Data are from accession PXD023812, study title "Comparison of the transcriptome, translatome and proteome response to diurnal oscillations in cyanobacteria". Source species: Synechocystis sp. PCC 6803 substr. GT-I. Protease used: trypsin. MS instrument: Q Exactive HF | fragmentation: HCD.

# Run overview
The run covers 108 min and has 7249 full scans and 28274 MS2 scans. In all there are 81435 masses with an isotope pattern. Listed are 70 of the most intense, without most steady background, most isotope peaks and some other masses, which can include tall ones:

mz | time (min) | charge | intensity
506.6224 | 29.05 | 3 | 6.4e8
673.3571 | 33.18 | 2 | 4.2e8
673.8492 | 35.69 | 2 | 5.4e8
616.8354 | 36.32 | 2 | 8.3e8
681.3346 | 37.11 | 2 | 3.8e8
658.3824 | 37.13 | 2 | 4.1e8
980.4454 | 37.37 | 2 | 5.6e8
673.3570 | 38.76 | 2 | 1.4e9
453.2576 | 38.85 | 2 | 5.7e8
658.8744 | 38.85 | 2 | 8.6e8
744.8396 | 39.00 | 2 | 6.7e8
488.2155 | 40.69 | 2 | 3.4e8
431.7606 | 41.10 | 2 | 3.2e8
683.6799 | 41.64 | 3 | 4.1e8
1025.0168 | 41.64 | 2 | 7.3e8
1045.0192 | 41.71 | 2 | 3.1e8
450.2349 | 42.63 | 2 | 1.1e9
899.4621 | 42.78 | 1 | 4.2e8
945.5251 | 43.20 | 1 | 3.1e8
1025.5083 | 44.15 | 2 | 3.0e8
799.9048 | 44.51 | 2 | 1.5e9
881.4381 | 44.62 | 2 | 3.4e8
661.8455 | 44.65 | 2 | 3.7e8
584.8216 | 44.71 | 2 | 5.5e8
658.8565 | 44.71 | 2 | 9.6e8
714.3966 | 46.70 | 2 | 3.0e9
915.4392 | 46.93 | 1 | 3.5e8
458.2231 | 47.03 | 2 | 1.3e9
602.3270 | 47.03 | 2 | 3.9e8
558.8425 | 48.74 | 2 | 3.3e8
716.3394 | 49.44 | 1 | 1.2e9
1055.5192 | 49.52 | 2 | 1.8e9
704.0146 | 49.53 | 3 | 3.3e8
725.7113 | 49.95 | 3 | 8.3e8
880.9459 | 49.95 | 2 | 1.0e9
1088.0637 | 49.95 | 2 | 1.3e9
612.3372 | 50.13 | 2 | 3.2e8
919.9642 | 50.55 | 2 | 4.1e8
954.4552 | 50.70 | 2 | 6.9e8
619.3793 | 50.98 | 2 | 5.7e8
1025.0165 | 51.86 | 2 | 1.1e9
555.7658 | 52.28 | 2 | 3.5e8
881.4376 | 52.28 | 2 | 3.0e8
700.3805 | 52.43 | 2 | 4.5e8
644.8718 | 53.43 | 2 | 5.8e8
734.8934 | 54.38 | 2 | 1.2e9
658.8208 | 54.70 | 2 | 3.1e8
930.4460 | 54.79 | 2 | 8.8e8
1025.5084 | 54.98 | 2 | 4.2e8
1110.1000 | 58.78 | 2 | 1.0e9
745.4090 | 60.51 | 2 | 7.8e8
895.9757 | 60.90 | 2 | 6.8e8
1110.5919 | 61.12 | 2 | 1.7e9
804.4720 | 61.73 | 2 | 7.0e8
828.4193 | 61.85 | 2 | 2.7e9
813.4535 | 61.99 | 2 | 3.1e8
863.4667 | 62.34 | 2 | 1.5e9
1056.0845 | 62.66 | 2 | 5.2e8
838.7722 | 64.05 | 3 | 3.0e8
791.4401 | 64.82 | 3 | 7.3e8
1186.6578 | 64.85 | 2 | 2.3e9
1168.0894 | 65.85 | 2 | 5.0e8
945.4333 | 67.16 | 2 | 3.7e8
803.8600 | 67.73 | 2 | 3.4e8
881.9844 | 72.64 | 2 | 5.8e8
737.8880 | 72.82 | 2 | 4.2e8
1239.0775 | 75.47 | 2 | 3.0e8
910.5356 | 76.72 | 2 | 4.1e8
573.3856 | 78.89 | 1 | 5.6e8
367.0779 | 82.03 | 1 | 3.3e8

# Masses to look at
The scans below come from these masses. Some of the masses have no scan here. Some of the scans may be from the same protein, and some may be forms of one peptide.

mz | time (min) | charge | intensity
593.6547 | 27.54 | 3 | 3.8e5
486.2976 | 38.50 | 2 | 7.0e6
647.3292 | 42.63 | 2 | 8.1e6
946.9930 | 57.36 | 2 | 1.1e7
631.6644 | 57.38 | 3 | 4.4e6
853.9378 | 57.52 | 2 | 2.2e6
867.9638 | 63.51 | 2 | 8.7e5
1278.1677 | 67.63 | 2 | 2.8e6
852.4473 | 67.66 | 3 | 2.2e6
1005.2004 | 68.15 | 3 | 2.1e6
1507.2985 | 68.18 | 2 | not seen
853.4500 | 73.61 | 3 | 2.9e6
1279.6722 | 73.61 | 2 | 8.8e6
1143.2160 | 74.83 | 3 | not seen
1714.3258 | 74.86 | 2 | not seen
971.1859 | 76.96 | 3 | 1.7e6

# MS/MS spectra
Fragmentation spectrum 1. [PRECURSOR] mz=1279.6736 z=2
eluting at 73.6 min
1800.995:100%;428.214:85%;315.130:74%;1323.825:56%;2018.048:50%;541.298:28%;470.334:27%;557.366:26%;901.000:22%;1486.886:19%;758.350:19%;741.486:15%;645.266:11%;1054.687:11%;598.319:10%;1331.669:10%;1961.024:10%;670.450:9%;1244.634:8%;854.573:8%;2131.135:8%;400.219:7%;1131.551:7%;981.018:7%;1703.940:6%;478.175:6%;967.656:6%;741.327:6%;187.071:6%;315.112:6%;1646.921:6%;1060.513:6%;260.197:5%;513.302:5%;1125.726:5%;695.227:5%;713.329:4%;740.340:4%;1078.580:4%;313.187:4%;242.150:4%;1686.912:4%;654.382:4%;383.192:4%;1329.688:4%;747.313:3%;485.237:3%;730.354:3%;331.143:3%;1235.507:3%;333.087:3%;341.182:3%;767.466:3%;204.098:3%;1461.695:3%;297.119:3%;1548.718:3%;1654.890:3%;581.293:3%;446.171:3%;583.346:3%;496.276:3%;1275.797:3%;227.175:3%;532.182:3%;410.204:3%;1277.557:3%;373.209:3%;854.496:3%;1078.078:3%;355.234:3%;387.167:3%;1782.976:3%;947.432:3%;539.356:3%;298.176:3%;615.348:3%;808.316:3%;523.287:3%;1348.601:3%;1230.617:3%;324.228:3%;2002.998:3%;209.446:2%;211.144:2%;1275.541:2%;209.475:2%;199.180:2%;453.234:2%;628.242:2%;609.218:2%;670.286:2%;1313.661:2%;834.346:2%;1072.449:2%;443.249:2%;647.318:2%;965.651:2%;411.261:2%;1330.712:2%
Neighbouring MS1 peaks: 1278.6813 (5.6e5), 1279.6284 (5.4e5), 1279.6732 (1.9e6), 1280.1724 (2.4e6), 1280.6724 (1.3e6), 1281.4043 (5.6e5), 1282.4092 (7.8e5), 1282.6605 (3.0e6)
Possible peptides:
#1 DAQLIGC[Carbamidomethyl]PGC[Carbamidomethyl]YPTASLLALSPLLK (very high)
Protein: N-acetyl-gamma-glutamyl-phosphate reductase (argC, P54899)
Peaks accounted for: 260.197: y2, 470.334: y4, 557.366: y5, 670.450: y6, 741.486: y7, 854.573: y8, 967.656: y9, 1054.687: y10, 1125.726: y11, 1323.825: y13, 1486.886: y14, 1646.921: y15, 1703.940: y16, 1800.995: y17, 901.000: y17^2+, 1961.024: y18, 981.018: y18^2+, 2018.048: y19, 2131.135: y20, 187.071: b2, 315.130: b3, 428.214: b4, 541.298: b5, 598.319: b6, 758.350: b7, 1072.449: b10, 1235.507: b11, 539.356: y5-18, 1686.912: y16-17, 1782.976: y17-18, 297.119: b3-18, 410.204: b4-18, 523.287: b5-18, 581.293: b6-17, 740.340: b7-18, 741.327: b7-17, 400.219: a4, 513.302: a5, 730.354: a7, 199.180: int. LI-28, 211.144: int. PL, 227.175: int. LI, 242.150: int. QL, 298.176: int. LSP, 313.187: int. AQL, 315.112: int. GC[Carbamidomethyl]P, 324.228: int. PLL, 331.143: int. IGC[Carbamidomethyl], 355.234: int. QLI, 373.209: int. TASL, 411.261: int. LSPL, 478.175: int. PGC[Carbamidomethyl]Y, 583.346: int. PTASLL

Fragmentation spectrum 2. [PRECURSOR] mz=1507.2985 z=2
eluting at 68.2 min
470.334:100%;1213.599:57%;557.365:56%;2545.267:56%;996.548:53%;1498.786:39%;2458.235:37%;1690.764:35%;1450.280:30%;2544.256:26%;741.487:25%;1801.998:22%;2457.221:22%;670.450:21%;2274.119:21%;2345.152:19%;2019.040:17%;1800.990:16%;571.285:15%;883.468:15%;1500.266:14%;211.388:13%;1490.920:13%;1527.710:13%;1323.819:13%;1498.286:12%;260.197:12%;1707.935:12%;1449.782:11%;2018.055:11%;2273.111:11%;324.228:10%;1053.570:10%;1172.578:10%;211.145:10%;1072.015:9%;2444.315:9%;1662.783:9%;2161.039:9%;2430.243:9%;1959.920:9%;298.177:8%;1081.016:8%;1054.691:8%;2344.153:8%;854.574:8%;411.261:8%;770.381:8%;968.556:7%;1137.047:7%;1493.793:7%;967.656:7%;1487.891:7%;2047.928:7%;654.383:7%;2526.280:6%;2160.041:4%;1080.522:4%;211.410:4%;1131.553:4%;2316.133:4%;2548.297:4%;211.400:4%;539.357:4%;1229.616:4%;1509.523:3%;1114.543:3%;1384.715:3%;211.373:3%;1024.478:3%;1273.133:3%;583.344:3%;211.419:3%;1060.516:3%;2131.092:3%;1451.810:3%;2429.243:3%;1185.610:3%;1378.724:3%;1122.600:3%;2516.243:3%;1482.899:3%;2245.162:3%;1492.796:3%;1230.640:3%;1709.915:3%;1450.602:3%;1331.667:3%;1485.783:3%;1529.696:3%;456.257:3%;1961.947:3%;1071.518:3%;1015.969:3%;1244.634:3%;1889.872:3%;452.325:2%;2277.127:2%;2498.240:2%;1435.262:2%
Compared with scan 1, the neutral mass is about 455.25 Da heavier. The peaks in common include scan 1's y6, y7, y8, y9, y10, y13, y17 and y19. Shifted by that mass: scan 1's b3 to 770.381 (b7 here), b4 to 883.468 (b8 here), b5 to 996.548 (b9 here), b6 to 1053.570 (b10 here), b7 to 1213.599 (b11 here).
Possible peptides:
#1 DAIRDAQLIGC[Carbamidomethyl]PGC[Carbamidomethyl]YPTASLLALSPLLK (very high)
Protein: N-acetyl-gamma-glutamyl-phosphate reductase (argC, P54899)
Peaks accounted for: 260.197: y2, 470.334: y4, 557.365: y5, 670.450: y6, 741.487: y7, 854.574: y8, 967.656: y9, 1054.691: y10, 1323.819: y13, 1800.990: y17, 2018.055: y19, 1122.600: y21^2+, 1449.782: y27^2+, 456.257: b4, 571.285: b5, 770.381: b7, 883.468: b8, 996.548: b9, 1053.570: b10, 1213.599: b11, 1527.710: b14, 1690.764: b15, 1959.920: b18, 2160.041: b20, 1080.522: b20^2+, 2273.111: b21, 1137.047: b21^2+, 2344.153: b22, 1172.578: b22^2+, 2457.221: b23, 2544.256: b24, 452.325: y4-18, 539.357: y5-18, 1071.518: b20-18^2+, 1072.015: b20-17^2+, 2526.280: b24-18, 968.556: a9, 1185.610: a11, 1662.783: a15, 2429.243: a23, 1498.286: parent-18^2+, 1498.786: parent-17^2+, 211.145: int. PL, 298.177: int. LSP, 324.228: int. PLL, 411.261: int. LSPL, 583.344: int. PTASLL, 1081.016: b20^2+ 13C, 1450.280: y27^2+ 13C, 1801.998: y17 13C, 2161.039: b20 13C, 2274.119: b21 13C, 2345.152: b22 13C, 2430.243: a23 13C, 2458.235: b23 13C, 2545.267: b24 13C

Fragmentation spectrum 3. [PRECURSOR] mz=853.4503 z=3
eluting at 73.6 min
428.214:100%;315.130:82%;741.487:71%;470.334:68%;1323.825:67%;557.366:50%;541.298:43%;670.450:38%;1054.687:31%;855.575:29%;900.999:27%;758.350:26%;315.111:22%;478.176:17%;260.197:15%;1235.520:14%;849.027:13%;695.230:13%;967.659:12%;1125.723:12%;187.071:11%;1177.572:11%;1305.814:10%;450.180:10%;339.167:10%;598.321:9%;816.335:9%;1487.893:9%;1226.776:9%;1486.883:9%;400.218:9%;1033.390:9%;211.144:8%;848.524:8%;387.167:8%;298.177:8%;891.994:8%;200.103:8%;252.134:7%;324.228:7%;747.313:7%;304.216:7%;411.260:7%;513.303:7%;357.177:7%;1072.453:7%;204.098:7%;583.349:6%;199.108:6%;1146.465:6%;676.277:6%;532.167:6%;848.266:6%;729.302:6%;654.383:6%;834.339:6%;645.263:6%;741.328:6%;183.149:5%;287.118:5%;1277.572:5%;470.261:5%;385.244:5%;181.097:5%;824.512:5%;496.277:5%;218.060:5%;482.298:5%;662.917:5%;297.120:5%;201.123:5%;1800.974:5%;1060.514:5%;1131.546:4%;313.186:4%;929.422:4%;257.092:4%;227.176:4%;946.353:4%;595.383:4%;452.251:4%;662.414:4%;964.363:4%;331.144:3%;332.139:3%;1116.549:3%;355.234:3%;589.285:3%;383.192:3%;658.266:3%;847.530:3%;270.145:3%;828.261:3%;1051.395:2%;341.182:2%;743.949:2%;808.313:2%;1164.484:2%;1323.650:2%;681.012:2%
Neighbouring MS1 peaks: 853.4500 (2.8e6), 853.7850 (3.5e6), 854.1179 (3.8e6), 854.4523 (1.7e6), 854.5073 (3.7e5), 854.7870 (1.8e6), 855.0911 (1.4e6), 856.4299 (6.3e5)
Same neutral mass as scan 1, at another charge and at about the same time. Recurring here: that scan's y6, y7, y9, y10, y11, y13, y14 and y17^2+.
Possible peptides:
#1 DAQLIGC[Carbamidomethyl]PGC[Carbamidomethyl]YPTASLLALSPLLK (very high)
Protein: N-acetyl-gamma-glutamyl-phosphate reductase (argC, P54899)
Peaks accounted for: 260.197: y2, 470.334: y4, 557.366: y5, 670.450: y6, 741.487: y7, 967.659: y9, 1054.687: y10, 1125.723: y11, 1226.776: y12, 1323.825: y13, 662.414: y13^2+, 1486.883: y14, 743.949: y14^2+, 900.999: y17^2+, 187.071: b2, 315.130: b3, 428.214: b4, 541.298: b5, 598.321: b6, 758.350: b7, 1072.453: b10, 1235.520: b11, 1305.814: y13-18, 891.994: y17-18^2+, 297.120: b3-18, 741.328: b7-17, 400.218: a4, 513.303: a5, 181.097: int. PT-18, 183.149: int. PL-28, 199.108: int. PT, 200.103: int. AQ, 201.123: int. SL, 211.144: int. PL, 218.060: int. GC[Carbamidomethyl], 227.176: int. LI, 252.134: int. PTA-18, 270.145: int. PTA, 298.177: int. LSP, 313.186: int. AQL, 315.111: int. GC[Carbamidomethyl]P, 324.228: int. PLL, 331.144: int. IGC[Carbamidomethyl], 355.234: int. QLI, 357.177: int. PTAS, 385.244: int. ASLL, 411.260: int. LSPL, 470.261: int. PTASL, 478.176: int. PGC[Carbamidomethyl]Y, 583.349: int. PTASLL, 676.277: int. PGC[Carbamidomethyl]YPT, 662.917: y13^2+ 13C, 1487.893: y14 13C

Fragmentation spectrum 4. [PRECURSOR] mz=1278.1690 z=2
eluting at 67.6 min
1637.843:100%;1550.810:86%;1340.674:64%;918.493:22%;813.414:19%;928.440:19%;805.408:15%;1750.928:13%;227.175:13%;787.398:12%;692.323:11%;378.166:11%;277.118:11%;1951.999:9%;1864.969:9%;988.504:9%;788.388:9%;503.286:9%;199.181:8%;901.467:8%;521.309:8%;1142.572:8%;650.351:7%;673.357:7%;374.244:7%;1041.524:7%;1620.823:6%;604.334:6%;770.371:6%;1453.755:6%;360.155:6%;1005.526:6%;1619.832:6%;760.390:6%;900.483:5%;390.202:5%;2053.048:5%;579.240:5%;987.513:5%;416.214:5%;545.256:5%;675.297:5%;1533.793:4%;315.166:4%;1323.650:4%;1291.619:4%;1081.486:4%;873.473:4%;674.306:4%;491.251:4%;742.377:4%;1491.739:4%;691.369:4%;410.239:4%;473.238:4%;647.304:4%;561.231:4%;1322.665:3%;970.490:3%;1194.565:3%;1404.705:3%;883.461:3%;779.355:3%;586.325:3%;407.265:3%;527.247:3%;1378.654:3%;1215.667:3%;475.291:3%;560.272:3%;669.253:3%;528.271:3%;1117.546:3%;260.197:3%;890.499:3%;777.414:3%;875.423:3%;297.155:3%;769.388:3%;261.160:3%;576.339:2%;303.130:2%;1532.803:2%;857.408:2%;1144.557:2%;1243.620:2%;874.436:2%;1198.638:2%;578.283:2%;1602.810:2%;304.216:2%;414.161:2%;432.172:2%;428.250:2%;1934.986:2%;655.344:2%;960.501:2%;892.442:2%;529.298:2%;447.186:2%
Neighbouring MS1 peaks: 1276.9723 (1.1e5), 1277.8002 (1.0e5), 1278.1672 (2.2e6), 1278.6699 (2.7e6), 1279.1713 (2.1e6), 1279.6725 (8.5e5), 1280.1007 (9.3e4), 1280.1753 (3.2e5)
Possible peptides:
#1 LIFETSNISPLPTTIDYENFIK (very high)
Protein: Slr1658 protein (slr1658, P74659)
Peaks accounted for: 260.197: y2, 407.265: y3, 521.309: y4, 650.351: y5, 813.414: y6, 928.440: y7, 1041.524: y8, 1142.572: y9, 1243.620: y10, 1340.674: y11, 1453.755: y12, 1550.810: y13, 1637.843: y14, 1750.928: y15, 1864.969: y16, 1951.999: y17, 2053.048: y18, 227.175: b2, 374.244: b3, 503.286: b4, 604.334: b5, 691.369: b6, 805.408: b7, 918.493: b8, 1005.526: b9, 1215.667: b11, 1322.665: y11-18, 1323.650: y11-17, 1532.803: y13-18, 1533.793: y13-17, 1619.832: y14-18, 1620.823: y14-17, 1934.986: y17-17, 586.325: b5-18, 673.357: b6-18, 787.398: b7-18, 788.388: b7-17, 900.483: b8-18, 901.467: b8-17, 987.513: b9-18, 988.504: b9-17, 1198.638: b11-17, 199.181: a2, 475.291: a4, 576.339: a5, 777.414: a7, 890.499: a8, 261.160: int. IF, 277.118: int. FE, 297.155: int. SNI-18, 303.130: int. TSN, 315.166: int. SNI, 360.155: int. FET-18, 378.166: int. FET, 390.202: int. IFE, 416.214: int. TSNI, 432.172: int. ETSN, 491.251: int. IFET

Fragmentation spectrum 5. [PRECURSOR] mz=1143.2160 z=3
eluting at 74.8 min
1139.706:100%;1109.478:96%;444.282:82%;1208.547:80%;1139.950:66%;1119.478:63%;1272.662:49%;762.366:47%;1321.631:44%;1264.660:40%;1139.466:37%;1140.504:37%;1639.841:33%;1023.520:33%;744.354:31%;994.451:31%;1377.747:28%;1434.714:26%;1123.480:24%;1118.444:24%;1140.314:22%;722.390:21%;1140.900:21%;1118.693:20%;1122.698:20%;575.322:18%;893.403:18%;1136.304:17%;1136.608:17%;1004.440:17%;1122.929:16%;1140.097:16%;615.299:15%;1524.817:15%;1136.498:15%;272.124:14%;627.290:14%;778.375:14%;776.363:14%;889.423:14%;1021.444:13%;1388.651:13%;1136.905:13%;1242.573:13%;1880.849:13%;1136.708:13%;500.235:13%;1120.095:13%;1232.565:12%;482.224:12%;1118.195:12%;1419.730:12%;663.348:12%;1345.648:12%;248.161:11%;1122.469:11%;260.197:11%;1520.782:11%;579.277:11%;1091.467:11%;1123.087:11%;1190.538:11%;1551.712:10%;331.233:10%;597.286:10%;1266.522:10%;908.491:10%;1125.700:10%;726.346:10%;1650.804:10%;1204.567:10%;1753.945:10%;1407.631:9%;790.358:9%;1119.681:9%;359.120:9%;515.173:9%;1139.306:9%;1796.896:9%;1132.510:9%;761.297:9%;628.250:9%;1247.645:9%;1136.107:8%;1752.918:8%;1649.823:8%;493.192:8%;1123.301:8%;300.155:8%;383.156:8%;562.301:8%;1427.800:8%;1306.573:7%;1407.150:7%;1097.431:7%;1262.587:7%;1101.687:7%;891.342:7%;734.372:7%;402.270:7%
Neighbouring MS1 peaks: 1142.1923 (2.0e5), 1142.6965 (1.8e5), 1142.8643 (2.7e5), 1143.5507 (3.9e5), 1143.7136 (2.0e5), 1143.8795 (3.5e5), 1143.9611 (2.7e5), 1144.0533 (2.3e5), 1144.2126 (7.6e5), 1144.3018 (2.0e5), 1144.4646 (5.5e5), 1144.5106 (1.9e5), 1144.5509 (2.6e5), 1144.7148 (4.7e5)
Possible peptides:
#1 EVGDLTFPLC[Carbamidomethyl]QQYVDDILLVDTDDTC[Carbamidomethyl]AAIK (very high)
Protein: L-threonine dehydratase (ilvA, P73375)
Peaks accounted for: 260.197: y2, 331.233: y3, 402.270: y4, 562.301: y5, 663.348: y6, 778.375: y7, 893.403: y8, 994.451: y9, 1109.478: y10, 1208.547: y11, 1321.631: y12, 1434.714: y13, 889.423: y16^2+, 615.299: b6, 762.366: b7, 1388.651: b12, 1551.712: b13, 1880.849: b16, 1091.467: y10-18, 1190.538: y11-18, 383.156: b4-18, 597.286: b6-18, 744.354: b7-18, 1242.573: b11-18, 734.372: a7, 272.124: int. VGD, 493.192: int. YVDD, 627.290: int. PLC[Carbamidomethyl]QQ, 790.358: int. PLC[Carbamidomethyl]QQY
Probable second peptide in the scan: DENSSLDFLQIDSVFMPVTK (2+, m/z 1143.06): 248.161: y2, 359.120: b3, 444.282: y4, 575.322: y5, 722.390: y6, 761.297: b7, 908.491: y8, 1021.444: b9, 1023.520: y9, 1136.608: y10, 1262.587: b11, 1264.660: y11, 1377.747: y12, 1524.817: y13, 1639.841: y14, 1752.918: y15

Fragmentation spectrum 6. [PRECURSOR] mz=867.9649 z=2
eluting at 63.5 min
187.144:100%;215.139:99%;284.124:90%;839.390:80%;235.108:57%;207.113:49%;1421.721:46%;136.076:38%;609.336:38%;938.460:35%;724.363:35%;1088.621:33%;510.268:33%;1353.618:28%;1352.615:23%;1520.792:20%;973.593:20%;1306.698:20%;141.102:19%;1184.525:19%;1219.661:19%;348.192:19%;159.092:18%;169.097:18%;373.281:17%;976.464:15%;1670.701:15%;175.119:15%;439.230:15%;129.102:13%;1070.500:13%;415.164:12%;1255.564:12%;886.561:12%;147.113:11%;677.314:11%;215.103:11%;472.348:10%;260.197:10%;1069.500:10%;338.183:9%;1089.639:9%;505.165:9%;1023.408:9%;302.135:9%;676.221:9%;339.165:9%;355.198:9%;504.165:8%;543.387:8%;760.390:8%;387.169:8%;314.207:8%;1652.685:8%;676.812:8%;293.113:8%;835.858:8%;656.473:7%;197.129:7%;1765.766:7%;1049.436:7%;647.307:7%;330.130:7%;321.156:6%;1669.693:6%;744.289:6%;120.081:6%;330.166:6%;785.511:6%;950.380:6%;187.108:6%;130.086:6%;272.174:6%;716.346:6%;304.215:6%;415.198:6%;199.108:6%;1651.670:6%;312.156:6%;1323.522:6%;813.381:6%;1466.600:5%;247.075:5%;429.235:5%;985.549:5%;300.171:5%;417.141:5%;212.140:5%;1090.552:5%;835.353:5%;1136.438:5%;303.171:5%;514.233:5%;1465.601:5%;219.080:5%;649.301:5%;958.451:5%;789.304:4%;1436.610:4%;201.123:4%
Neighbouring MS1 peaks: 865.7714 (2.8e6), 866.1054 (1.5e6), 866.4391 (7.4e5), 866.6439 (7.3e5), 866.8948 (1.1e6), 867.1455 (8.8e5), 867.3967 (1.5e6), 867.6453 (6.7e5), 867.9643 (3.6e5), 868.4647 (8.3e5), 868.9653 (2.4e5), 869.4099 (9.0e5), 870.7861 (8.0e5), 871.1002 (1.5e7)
Possible peptides:
#1 TLVDSMDSTELAVLLK (very high)
Protein: Uncharacterized protein (slr5071, Q6ZEQ9)
Peaks accounted for: 147.113: y1, 260.197: y2, 373.281: y3, 472.348: y4, 543.387: y5, 656.473: y6, 785.511: y7, 886.561: y8, 973.593: y9, 1088.621: y10, 1219.661: y11, 1306.698: y12, 1421.721: y13, 1520.792: y14, 215.139: b2, 314.207: b3, 429.235: b4, 647.307: b6, 129.102: y1-18, 130.086: y1-17, 197.129: b2-18, 187.144: a2, 284.124: int. VDS-18, 302.135: int. VDS

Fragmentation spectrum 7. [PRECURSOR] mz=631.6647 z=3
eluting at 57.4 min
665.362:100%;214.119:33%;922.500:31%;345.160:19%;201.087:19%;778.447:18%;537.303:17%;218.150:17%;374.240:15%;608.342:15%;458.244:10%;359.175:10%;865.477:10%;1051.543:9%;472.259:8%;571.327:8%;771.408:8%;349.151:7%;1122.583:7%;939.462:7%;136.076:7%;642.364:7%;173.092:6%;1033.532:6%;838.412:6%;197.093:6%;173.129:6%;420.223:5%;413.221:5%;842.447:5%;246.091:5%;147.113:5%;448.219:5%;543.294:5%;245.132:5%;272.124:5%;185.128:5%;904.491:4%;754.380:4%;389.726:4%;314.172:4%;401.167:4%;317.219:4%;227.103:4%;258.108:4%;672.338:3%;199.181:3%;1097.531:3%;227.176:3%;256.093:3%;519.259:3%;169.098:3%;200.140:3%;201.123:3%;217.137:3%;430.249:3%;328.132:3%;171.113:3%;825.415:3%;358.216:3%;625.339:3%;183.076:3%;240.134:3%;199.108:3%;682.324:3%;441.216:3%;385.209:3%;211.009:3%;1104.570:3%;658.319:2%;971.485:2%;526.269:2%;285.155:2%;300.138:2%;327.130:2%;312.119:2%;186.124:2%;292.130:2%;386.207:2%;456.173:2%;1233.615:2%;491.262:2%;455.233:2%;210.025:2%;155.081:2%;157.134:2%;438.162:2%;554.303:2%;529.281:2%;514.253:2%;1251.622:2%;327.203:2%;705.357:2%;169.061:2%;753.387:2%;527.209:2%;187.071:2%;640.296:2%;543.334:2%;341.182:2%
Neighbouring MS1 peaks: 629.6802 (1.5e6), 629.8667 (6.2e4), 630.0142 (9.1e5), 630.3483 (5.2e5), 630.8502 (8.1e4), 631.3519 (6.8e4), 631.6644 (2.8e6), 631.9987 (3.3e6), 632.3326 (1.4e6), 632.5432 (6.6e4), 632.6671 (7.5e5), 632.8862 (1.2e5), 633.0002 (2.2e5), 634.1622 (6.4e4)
Possible peptides:
#1 VNMLLAEAEGSLGAYGVAK (very high)
Protein: N-acetyl-gamma-glutamyl-phosphate reductase (argC, P54899)
Peaks accounted for: 147.113: y1, 218.150: y2, 317.219: y3, 374.240: y4, 537.303: y5, 608.342: y6, 665.362: y7, 778.447: y8, 389.726: y8^2+, 865.477: y9, 922.500: y10, 1051.543: y11, 526.269: y11^2+, 1122.583: y12, 1251.622: y13, 214.119: b2, 345.160: b3, 458.244: b4, 571.327: b5, 642.364: b6, 771.408: b7, 842.447: b8, 971.485: b9, 200.140: y2-18, 201.123: y2-17, 904.491: y10-18, 1033.532: y11-18, 1104.570: y12-18, 1233.615: y13-18, 197.093: b2-17, 328.132: b3-17, 441.216: b4-17, 554.303: b5-17, 625.339: b6-17, 754.380: b7-17, 825.415: b8-17, 1097.531: b11-18, 186.124: a2, 430.249: a4, 543.334: a5, 157.134: int. LA-28, 169.061: int. EG-18, 171.113: int. LG, 173.092: int. AE-28, 183.076: int. AE-18, 185.128: int. LA, 187.071: int. EG, 199.181: int. LL-28, 201.087: int. AE, 217.137: int. ML-28, 227.176: int. LL, 245.132: int. ML, 246.091: int. NM, 258.108: int. AEG, 272.124: int. AEA, 292.130: int. GAY, 314.172: int. LAE, 349.151: int. GAYG, 358.216: int. MLL, 359.175: int. NML, 385.209: int. LAEA, 401.167: int. AEAE, 472.259: int. NMLL, 136.076: immonium Y

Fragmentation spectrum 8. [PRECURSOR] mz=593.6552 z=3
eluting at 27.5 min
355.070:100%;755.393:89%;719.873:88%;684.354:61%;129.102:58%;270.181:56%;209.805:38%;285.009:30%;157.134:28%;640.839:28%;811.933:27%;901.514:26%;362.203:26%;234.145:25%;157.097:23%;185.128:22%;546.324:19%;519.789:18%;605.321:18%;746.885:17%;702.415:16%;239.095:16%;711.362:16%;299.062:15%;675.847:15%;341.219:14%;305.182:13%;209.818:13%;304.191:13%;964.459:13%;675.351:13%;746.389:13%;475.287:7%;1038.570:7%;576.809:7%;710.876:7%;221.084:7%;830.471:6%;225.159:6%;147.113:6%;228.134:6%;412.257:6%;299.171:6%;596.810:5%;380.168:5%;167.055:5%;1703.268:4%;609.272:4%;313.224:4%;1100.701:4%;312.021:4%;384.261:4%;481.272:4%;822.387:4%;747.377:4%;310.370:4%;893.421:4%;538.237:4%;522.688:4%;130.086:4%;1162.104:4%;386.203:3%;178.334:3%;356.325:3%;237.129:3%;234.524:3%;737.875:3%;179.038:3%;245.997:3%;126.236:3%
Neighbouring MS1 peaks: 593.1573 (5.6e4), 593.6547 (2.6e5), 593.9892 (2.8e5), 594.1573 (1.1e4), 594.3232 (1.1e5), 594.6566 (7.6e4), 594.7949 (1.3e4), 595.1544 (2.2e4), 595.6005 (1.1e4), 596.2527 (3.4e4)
Possible peptides:
#1 GVIAASAGNHAQGVALGASK (very high)
Protein: L-threonine dehydratase (ilvA, P73375)
Peaks accounted for: 147.113: y1, 234.145: y2, 305.182: y3, 362.203: y4, 475.287: y5, 546.324: y6, 702.415: y8, 830.471: y9, 901.514: y10, 1038.570: y11, 519.789: y11^2+, 576.809: y12^2+, 605.321: y13^2+, 640.839: y14^2+, 684.354: y15^2+, 719.873: y16^2+, 755.393: y17^2+, 811.933: y18^2+, 157.097: b2, 270.181: b3, 341.219: b4, 412.257: b5, 130.086: y1-17, 596.810: y13-17^2+, 675.351: y15-18^2+, 675.847: y15-17^2+, 711.362: y16-17^2+, 746.389: y17-18^2+, 746.885: y17-17^2+, 481.272: b6-18, 129.102: a2, 313.224: a4, 384.261: a5, 157.134: int. IA-28, 185.128: int. IA, 228.134: int. GVA, 380.168: int. AGNH

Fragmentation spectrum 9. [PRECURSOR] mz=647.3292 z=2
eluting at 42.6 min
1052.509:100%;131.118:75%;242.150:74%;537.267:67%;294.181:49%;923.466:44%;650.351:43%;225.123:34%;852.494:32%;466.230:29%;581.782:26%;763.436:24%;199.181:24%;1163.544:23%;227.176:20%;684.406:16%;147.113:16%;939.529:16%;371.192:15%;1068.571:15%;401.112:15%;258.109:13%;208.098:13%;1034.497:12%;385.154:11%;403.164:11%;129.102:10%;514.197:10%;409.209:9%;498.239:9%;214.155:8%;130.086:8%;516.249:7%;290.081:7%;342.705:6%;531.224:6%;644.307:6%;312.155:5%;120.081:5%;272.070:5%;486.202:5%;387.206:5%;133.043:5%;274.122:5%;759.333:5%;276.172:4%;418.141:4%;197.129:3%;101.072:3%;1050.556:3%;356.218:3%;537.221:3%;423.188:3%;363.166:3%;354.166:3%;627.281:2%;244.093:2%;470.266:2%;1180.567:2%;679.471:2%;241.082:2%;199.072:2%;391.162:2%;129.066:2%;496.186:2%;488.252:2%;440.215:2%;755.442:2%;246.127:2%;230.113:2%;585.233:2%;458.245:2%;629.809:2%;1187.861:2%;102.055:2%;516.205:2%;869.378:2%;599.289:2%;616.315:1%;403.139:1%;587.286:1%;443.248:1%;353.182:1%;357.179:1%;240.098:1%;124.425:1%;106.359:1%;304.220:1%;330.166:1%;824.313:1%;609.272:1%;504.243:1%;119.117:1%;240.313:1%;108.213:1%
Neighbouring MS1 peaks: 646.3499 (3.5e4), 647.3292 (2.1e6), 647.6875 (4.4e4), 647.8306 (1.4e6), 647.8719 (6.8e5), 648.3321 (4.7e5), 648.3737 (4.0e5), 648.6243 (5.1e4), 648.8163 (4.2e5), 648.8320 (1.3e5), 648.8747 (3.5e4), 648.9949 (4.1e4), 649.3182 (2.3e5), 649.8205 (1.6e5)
Possible peptides:
#1 LQEC[Carbamidomethyl]LIAGDFK (very high)
Protein: Slr1958 protein (slr1958, P74094)
Peaks accounted for: 147.113: y1, 294.181: y2, 409.209: y3, 466.230: y4, 537.267: y5, 650.351: y6, 763.436: y7, 923.466: y8, 1052.509: y9, 1180.567: y10, 242.150: b2, 371.192: b3, 531.224: b4, 644.307: b5, 129.102: y1-18, 130.086: y1-17, 276.172: y2-18, 1034.497: y9-18, 1163.544: y10-17, 581.782: y10-18^2+, 225.123: b2-17, 353.182: b3-18, 354.166: b3-17, 514.197: b4-17, 627.281: b5-17, 214.155: a2, 616.315: a5, 129.066: int. AG, 230.113: int. QE-28, 240.098: int. QE-18, 244.093: int. AGD, 246.127: int. C[Carbamidomethyl]L-28, 258.109: int. QE, 272.070: int. EC[Carbamidomethyl]-18, 274.122: int. C[Carbamidomethyl]L, 290.081: int. EC[Carbamidomethyl], 357.179: int. IAGD, 385.154: int. EC[Carbamidomethyl]L-18, 387.206: int. C[Carbamidomethyl]LI, 391.162: int. AGDF, 403.164: int. EC[Carbamidomethyl]L, 418.141: int. QEC[Carbamidomethyl], 458.245: int. C[Carbamidomethyl]LIA, 516.249: int. EC[Carbamidomethyl]LI, 101.072: immonium Q, 102.055: immonium E, 120.081: immonium F, 133.043: immonium C(cam)
Probable second peptide in the scan: LLESPAPGIIER (2+, m/z 647.87): 227.176: b2, 356.218: b3, 443.248: b4, 684.406: y6, 755.442: y7, 852.494: y8, 939.529: y9, 1068.571: y10

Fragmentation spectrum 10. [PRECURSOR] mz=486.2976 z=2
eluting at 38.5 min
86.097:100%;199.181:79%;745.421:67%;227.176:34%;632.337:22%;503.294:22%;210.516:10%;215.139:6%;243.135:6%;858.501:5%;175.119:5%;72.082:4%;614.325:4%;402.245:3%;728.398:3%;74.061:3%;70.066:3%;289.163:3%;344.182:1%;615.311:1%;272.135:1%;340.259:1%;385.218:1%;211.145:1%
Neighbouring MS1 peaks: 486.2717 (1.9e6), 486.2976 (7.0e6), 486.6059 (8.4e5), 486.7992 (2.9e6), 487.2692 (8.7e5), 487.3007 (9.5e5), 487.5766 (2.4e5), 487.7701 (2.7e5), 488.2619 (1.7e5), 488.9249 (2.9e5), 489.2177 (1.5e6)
Possible peptides:
#1 IILETLNR (very high)
Protein: Slr1958 protein (slr1958, P74094)
Peaks accounted for: 175.119: y1, 289.163: y2, 402.245: y3, 503.294: y4, 632.337: y5, 745.421: y6, 858.501: y7, 227.176: b2, 340.259: b3, 272.135: y2-17, 385.218: y3-17, 614.325: y5-18, 615.311: y5-17, 728.398: y6-17, 199.181: a2, 215.139: int. TL, 243.135: int. LE, 344.182: int. LET, 74.061: immonium T, 86.097: immonium L/I

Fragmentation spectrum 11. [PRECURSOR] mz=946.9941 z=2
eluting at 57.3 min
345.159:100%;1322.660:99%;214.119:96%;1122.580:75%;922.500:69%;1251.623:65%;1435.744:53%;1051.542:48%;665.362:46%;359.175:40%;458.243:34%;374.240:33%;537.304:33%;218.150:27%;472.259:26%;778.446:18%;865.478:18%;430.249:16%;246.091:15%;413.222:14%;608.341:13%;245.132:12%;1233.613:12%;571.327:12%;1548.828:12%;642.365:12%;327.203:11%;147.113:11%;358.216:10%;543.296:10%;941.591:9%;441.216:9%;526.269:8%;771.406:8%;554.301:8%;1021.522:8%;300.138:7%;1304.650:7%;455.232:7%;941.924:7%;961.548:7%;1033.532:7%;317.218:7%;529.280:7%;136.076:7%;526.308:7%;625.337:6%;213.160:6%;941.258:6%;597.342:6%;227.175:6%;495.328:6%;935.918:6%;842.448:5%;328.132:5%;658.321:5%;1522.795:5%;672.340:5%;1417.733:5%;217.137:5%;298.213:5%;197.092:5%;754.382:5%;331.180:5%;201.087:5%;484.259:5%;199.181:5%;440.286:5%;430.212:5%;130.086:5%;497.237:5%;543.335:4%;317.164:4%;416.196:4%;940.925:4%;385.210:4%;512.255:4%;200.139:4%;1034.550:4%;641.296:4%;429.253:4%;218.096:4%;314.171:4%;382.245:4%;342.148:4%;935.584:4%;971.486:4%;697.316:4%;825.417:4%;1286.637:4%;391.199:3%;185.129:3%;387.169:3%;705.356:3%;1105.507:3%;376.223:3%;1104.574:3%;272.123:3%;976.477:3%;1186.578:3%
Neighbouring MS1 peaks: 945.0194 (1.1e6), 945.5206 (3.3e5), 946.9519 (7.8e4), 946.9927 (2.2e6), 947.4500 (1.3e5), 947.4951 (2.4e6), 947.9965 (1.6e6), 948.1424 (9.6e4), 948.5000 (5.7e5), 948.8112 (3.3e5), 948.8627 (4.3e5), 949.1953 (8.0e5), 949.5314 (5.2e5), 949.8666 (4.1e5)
Same neutral mass as scan 7, in a different charge state and at about the same time. Recurring here: scan 7's y6, y7, y8, y9, y10, y11, y12 and y13.
Possible peptides:
#1 VNMLLAEAEGSLGAYGVAK (very high)
Protein: N-acetyl-gamma-glutamyl-phosphate reductase (argC, P54899)
Peaks accounted for: 147.113: y1, 218.150: y2, 317.218: y3, 374.240: y4, 537.304: y5, 608.341: y6, 665.362: y7, 778.446: y8, 865.478: y9, 922.500: y10, 1051.542: y11, 1122.580: y12, 1251.623: y13, 1322.660: y14, 1435.744: y15, 1548.828: y16, 214.119: b2, 345.159: b3, 458.243: b4, 571.327: b5, 642.365: b6, 771.406: b7, 842.448: b8, 971.486: b9, 130.086: y1-17, 200.139: y2-18, 1033.532: y11-18, 1104.574: y12-18, 1233.613: y13-18, 1304.650: y14-18, 1417.733: y15-18, 197.092: b2-17, 328.132: b3-17, 441.216: b4-17, 554.301: b5-17, 625.337: b6-17, 754.382: b7-17, 825.417: b8-17, 317.164: a3, 430.249: a4, 543.335: a5, 185.129: int. LA, 199.181: int. LL-28, 201.087: int. AE, 217.137: int. ML-28, 218.096: int. NM-28, 227.175: int. LL, 245.132: int. ML, 246.091: int. NM, 272.123: int. AEA, 298.213: int. LLA, 314.171: int. LAE, 358.216: int. MLL, 359.175: int. NML, 385.210: int. LAEA, 391.199: int. AYGV, 429.253: int. MLLA, 472.259: int. NMLL, 136.076: immonium Y

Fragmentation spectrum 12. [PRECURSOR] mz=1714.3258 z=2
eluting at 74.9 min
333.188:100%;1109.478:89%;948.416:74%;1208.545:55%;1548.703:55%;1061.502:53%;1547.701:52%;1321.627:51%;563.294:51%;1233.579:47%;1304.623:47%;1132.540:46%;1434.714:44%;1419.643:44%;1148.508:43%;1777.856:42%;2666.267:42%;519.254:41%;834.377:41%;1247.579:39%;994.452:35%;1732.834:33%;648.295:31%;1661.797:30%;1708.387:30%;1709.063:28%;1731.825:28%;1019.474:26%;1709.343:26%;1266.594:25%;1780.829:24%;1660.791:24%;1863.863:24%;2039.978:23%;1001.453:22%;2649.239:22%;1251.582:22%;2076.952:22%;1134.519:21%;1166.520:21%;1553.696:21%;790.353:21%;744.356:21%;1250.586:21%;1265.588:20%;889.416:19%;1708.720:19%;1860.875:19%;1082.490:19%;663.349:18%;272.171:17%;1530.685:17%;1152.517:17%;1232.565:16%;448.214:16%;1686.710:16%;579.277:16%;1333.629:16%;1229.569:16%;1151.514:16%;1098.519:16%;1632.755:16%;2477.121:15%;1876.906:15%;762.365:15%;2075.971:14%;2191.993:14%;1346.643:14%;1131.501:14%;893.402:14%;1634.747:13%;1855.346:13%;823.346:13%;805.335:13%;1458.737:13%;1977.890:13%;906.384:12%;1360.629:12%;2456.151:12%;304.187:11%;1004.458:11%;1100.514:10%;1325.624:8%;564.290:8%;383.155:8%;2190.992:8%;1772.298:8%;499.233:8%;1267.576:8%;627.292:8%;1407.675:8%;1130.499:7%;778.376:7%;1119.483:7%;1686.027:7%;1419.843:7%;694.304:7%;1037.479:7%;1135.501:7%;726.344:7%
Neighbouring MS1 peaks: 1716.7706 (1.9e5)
Same neutral mass as scan 5, in a different charge state and at about the same time. Shared peaks include scan 5's y6, y7, y8, y9, y10, y11, y12 and y13.
Possible peptides:
#1 EVGDLTFPLC[Carbamidomethyl]QQYVDDILLVDTDDTC[Carbamidomethyl]AAIK (high)
Protein: L-threonine dehydratase (ilvA, P73375)
Peaks accounted for: 663.349: y6, 778.376: y7, 893.402: y8, 994.452: y9, 1109.478: y10, 1208.545: y11, 1321.627: y12, 1434.714: y13, 1777.856: y16, 1876.906: y17, 2039.978: y18, 2666.267: y23, 1333.629: y23^2+, 762.365: b7, 1132.540: b10, 2649.239: y23-17, 383.155: b4-18, 744.356: b7-18, 499.233: int. PLC[Carbamidomethyl]Q, 519.254: int. QQYV, 627.292: int. PLC[Carbamidomethyl]QQ, 790.353: int. PLC[Carbamidomethyl]QQY

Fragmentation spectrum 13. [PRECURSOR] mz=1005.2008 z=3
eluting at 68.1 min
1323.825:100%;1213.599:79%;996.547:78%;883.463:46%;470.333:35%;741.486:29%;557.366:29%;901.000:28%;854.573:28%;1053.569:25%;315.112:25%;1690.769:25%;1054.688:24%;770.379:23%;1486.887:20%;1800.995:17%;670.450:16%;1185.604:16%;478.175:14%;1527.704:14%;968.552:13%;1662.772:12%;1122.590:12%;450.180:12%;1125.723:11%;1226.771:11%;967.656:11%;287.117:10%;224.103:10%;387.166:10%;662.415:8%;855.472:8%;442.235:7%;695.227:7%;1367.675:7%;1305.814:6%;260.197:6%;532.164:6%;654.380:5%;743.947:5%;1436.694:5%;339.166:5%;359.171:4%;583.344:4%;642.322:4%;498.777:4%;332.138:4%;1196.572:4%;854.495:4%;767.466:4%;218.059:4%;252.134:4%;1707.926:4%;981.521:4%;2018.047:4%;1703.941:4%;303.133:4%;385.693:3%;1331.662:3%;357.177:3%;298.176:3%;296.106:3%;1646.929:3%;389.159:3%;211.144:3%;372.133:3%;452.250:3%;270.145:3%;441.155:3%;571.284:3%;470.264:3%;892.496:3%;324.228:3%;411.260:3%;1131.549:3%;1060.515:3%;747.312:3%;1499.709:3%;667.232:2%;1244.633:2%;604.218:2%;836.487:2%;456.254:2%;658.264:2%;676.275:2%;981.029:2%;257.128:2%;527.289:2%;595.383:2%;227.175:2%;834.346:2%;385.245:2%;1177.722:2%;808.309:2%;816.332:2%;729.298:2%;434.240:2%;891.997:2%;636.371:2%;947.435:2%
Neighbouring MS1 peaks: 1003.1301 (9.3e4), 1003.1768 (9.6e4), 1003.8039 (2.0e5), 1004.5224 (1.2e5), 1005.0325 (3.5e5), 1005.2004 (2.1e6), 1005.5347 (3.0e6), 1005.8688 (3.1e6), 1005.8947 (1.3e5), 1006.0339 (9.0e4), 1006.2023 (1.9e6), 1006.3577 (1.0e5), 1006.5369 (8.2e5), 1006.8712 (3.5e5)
The same neutral mass as scan 2, in a different charge state and at about the same time. The peaks in common include that scan's y6, y7, y8, y9, y10, y13, y17 and y19.
Possible peptides:
#1 DAIRDAQLIGC[Carbamidomethyl]PGC[Carbamidomethyl]YPTASLLALSPLLK (very high)
Protein: N-acetyl-gamma-glutamyl-phosphate reductase (argC, P54899)
Peaks accounted for: 260.197: y2, 470.333: y4, 557.366: y5, 670.450: y6, 741.486: y7, 854.573: y8, 967.656: y9, 1054.688: y10, 1125.723: y11, 1226.771: y12, 1323.825: y13, 662.415: y13^2+, 1486.887: y14, 743.947: y14^2+, 1646.929: y15, 1703.941: y16, 1800.995: y17, 901.000: y17^2+, 2018.047: y19, 456.254: b4, 571.284: b5, 642.322: b6, 770.379: b7, 385.693: b7^2+, 883.463: b8, 442.235: b8^2+, 996.547: b9, 498.777: b9^2+, 1053.569: b10, 527.289: b10^2+, 1213.599: b11, 1367.675: b13, 1527.704: b14, 1690.769: b15, 1305.814: y13-18, 891.997: y17-18^2+, 1196.572: b11-17, 855.472: a8, 968.552: a9, 1185.604: a11, 1499.709: a14, 1662.772: a15, 211.144: int. PL, 218.059: int. GC[Carbamidomethyl], 227.175: int. LI, 252.134: int. PTA-18, 270.145: int. PTA, 298.176: int. LSP, 315.112: int. GC[Carbamidomethyl]P, 324.228: int. PLL, 357.177: int. PTAS, 372.133: int. GC[Carbamidomethyl]PG, 385.245: int. ASLL, 411.260: int. LSPL, 470.264: int. PTASL, 478.175: int. PGC[Carbamidomethyl]Y, 583.344: int. PTASLL, 676.275: int. PGC[Carbamidomethyl]YPT, 892.496: y17-18^2+ 13C

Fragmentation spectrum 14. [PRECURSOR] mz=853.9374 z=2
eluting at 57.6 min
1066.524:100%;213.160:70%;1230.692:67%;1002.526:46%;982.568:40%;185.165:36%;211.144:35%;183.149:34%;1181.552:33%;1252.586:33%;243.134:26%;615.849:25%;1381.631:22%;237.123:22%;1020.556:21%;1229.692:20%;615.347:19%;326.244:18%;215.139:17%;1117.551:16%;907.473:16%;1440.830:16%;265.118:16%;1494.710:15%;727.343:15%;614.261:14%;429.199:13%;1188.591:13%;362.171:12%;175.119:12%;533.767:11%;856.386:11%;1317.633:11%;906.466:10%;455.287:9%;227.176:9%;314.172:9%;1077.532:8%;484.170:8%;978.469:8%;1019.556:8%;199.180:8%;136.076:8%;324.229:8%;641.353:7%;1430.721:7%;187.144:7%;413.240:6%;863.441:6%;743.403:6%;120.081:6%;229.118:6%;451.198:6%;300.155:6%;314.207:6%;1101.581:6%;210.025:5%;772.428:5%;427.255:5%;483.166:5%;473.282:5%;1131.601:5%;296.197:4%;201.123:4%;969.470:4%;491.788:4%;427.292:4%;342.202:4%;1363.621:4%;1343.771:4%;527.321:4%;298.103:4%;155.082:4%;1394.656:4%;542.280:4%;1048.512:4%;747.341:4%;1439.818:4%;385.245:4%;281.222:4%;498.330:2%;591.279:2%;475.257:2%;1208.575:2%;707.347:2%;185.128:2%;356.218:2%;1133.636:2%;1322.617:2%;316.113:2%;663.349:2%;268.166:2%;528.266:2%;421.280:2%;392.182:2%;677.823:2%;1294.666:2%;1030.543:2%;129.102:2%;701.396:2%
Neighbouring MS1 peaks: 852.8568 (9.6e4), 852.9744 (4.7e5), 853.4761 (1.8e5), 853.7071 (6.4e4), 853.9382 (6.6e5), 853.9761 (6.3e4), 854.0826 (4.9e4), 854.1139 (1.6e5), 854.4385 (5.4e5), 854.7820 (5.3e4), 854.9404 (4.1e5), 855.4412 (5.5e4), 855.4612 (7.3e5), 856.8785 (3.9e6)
Possible peptides:
#1 VLLEADPLELYM[Oxidation]ER (very high)
Protein: Slr1658 protein (slr1658, P74659)
Peaks accounted for: 175.119: y1, 451.198: y3, 614.261: y4, 727.343: y5, 856.386: y6, 969.470: y7, 1066.524: y8, 533.767: y8^2+, 1181.552: y9, 591.279: y9^2+, 1252.586: y10, 1381.631: y11, 1494.710: y12, 213.160: b2, 326.244: b3, 455.287: b4, 641.353: b6, 663.349: y5-64, 1002.526: y8-64, 1048.512: y8-18, 1117.551: y9-64, 1188.591: y10-64, 1317.633: y11-64, 1363.621: y11-18, 1430.721: y12-64, 185.165: a2, 427.292: a4, 298.103: int. EAD-18, 314.172: int. LEA, 316.113: int. EAD, 356.218: int. LLE, 427.255: int. LLEA, 429.199: int. LEAD, 136.076: immonium Y
Probable second peptide in the scan: TYPLPILYQPETLR (2+, m/z 852.47): 265.118: b2, 362.171: b3, 475.257: b4, 615.347: y5, 743.403: y6, 906.466: y7, 1019.556: y8, 1229.692: y10, 1439.818: y12

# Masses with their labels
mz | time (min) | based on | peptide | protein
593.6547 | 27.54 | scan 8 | GVIAASAGNHAQGVALGASK | ilvA
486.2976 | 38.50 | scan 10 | IILETLNR | Slr1958 protein (P74094)
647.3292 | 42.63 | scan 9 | LQEC[Carbamidomethyl]LIAGDFK | Slr1958 protein (P74094)
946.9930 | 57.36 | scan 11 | VNMLLAEAEGSLGAYGVAK | argC
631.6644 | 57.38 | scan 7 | VNMLLAEAEGSLGAYGVAK | argC
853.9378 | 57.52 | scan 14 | VLLEADPLELYM[Oxidation]ER | Slr1658 protein (P74659)
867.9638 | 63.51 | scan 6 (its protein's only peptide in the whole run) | TLVDSMDSTELAVLLK | Uncharacterized protein (Q6ZEQ9) (rests on one peptide)
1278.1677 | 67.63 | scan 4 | LIFETSNISPLPTTIDYENFIK | Slr1658 protein (P74659)
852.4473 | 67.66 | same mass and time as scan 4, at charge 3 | LIFETSNISPLPTTIDYENFIK | Slr1658 protein (P74659)
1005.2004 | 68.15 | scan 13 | DAIRDAQLIGC[Carbamidomethyl]PGC[Carbamidomethyl]YPTASLLALSPLLK | argC
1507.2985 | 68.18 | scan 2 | DAIRDAQLIGC[Carbamidomethyl]PGC[Carbamidomethyl]YPTASLLALSPLLK | argC
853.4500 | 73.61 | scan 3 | DAQLIGC[Carbamidomethyl]PGC[Carbamidomethyl]YPTASLLALSPLLK | argC
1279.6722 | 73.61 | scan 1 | DAQLIGC[Carbamidomethyl]PGC[Carbamidomethyl]YPTASLLALSPLLK | argC
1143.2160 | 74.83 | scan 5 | EVGDLTFPLC[Carbamidomethyl]QQYVDDILLVDTDDTC[Carbamidomethyl]AAIK | ilvA
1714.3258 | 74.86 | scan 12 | EVGDLTFPLC[Carbamidomethyl]QQYVDDILLVDTDDTC[Carbamidomethyl]AAIK | ilvA
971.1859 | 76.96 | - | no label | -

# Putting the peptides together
- Scans 1, 2, 3, 7, 11 and 13: 3 peptides of N-acetyl-gamma-glutamyl-phosphate reductase (argC, P54899). These scans cover residues 141-168 and 194-212 of its 351 residues.
- Scans 4 and 14: 2 peptides of Slr1658 protein (slr1658, P74659). These scans cover residues 111-146 of its 199 residues.
- Scans 5, 8 and 12: 2 peptides of L-threonine dehydratase (ilvA, P73375). These scans cover residues 70-89 and 236-265 of its 508 residues.
- Scans 9 and 10: 2 peptides of Slr1958 protein (slr1958, P74094). These scans cover residues 54-64 and 73-80 of its 200 residues.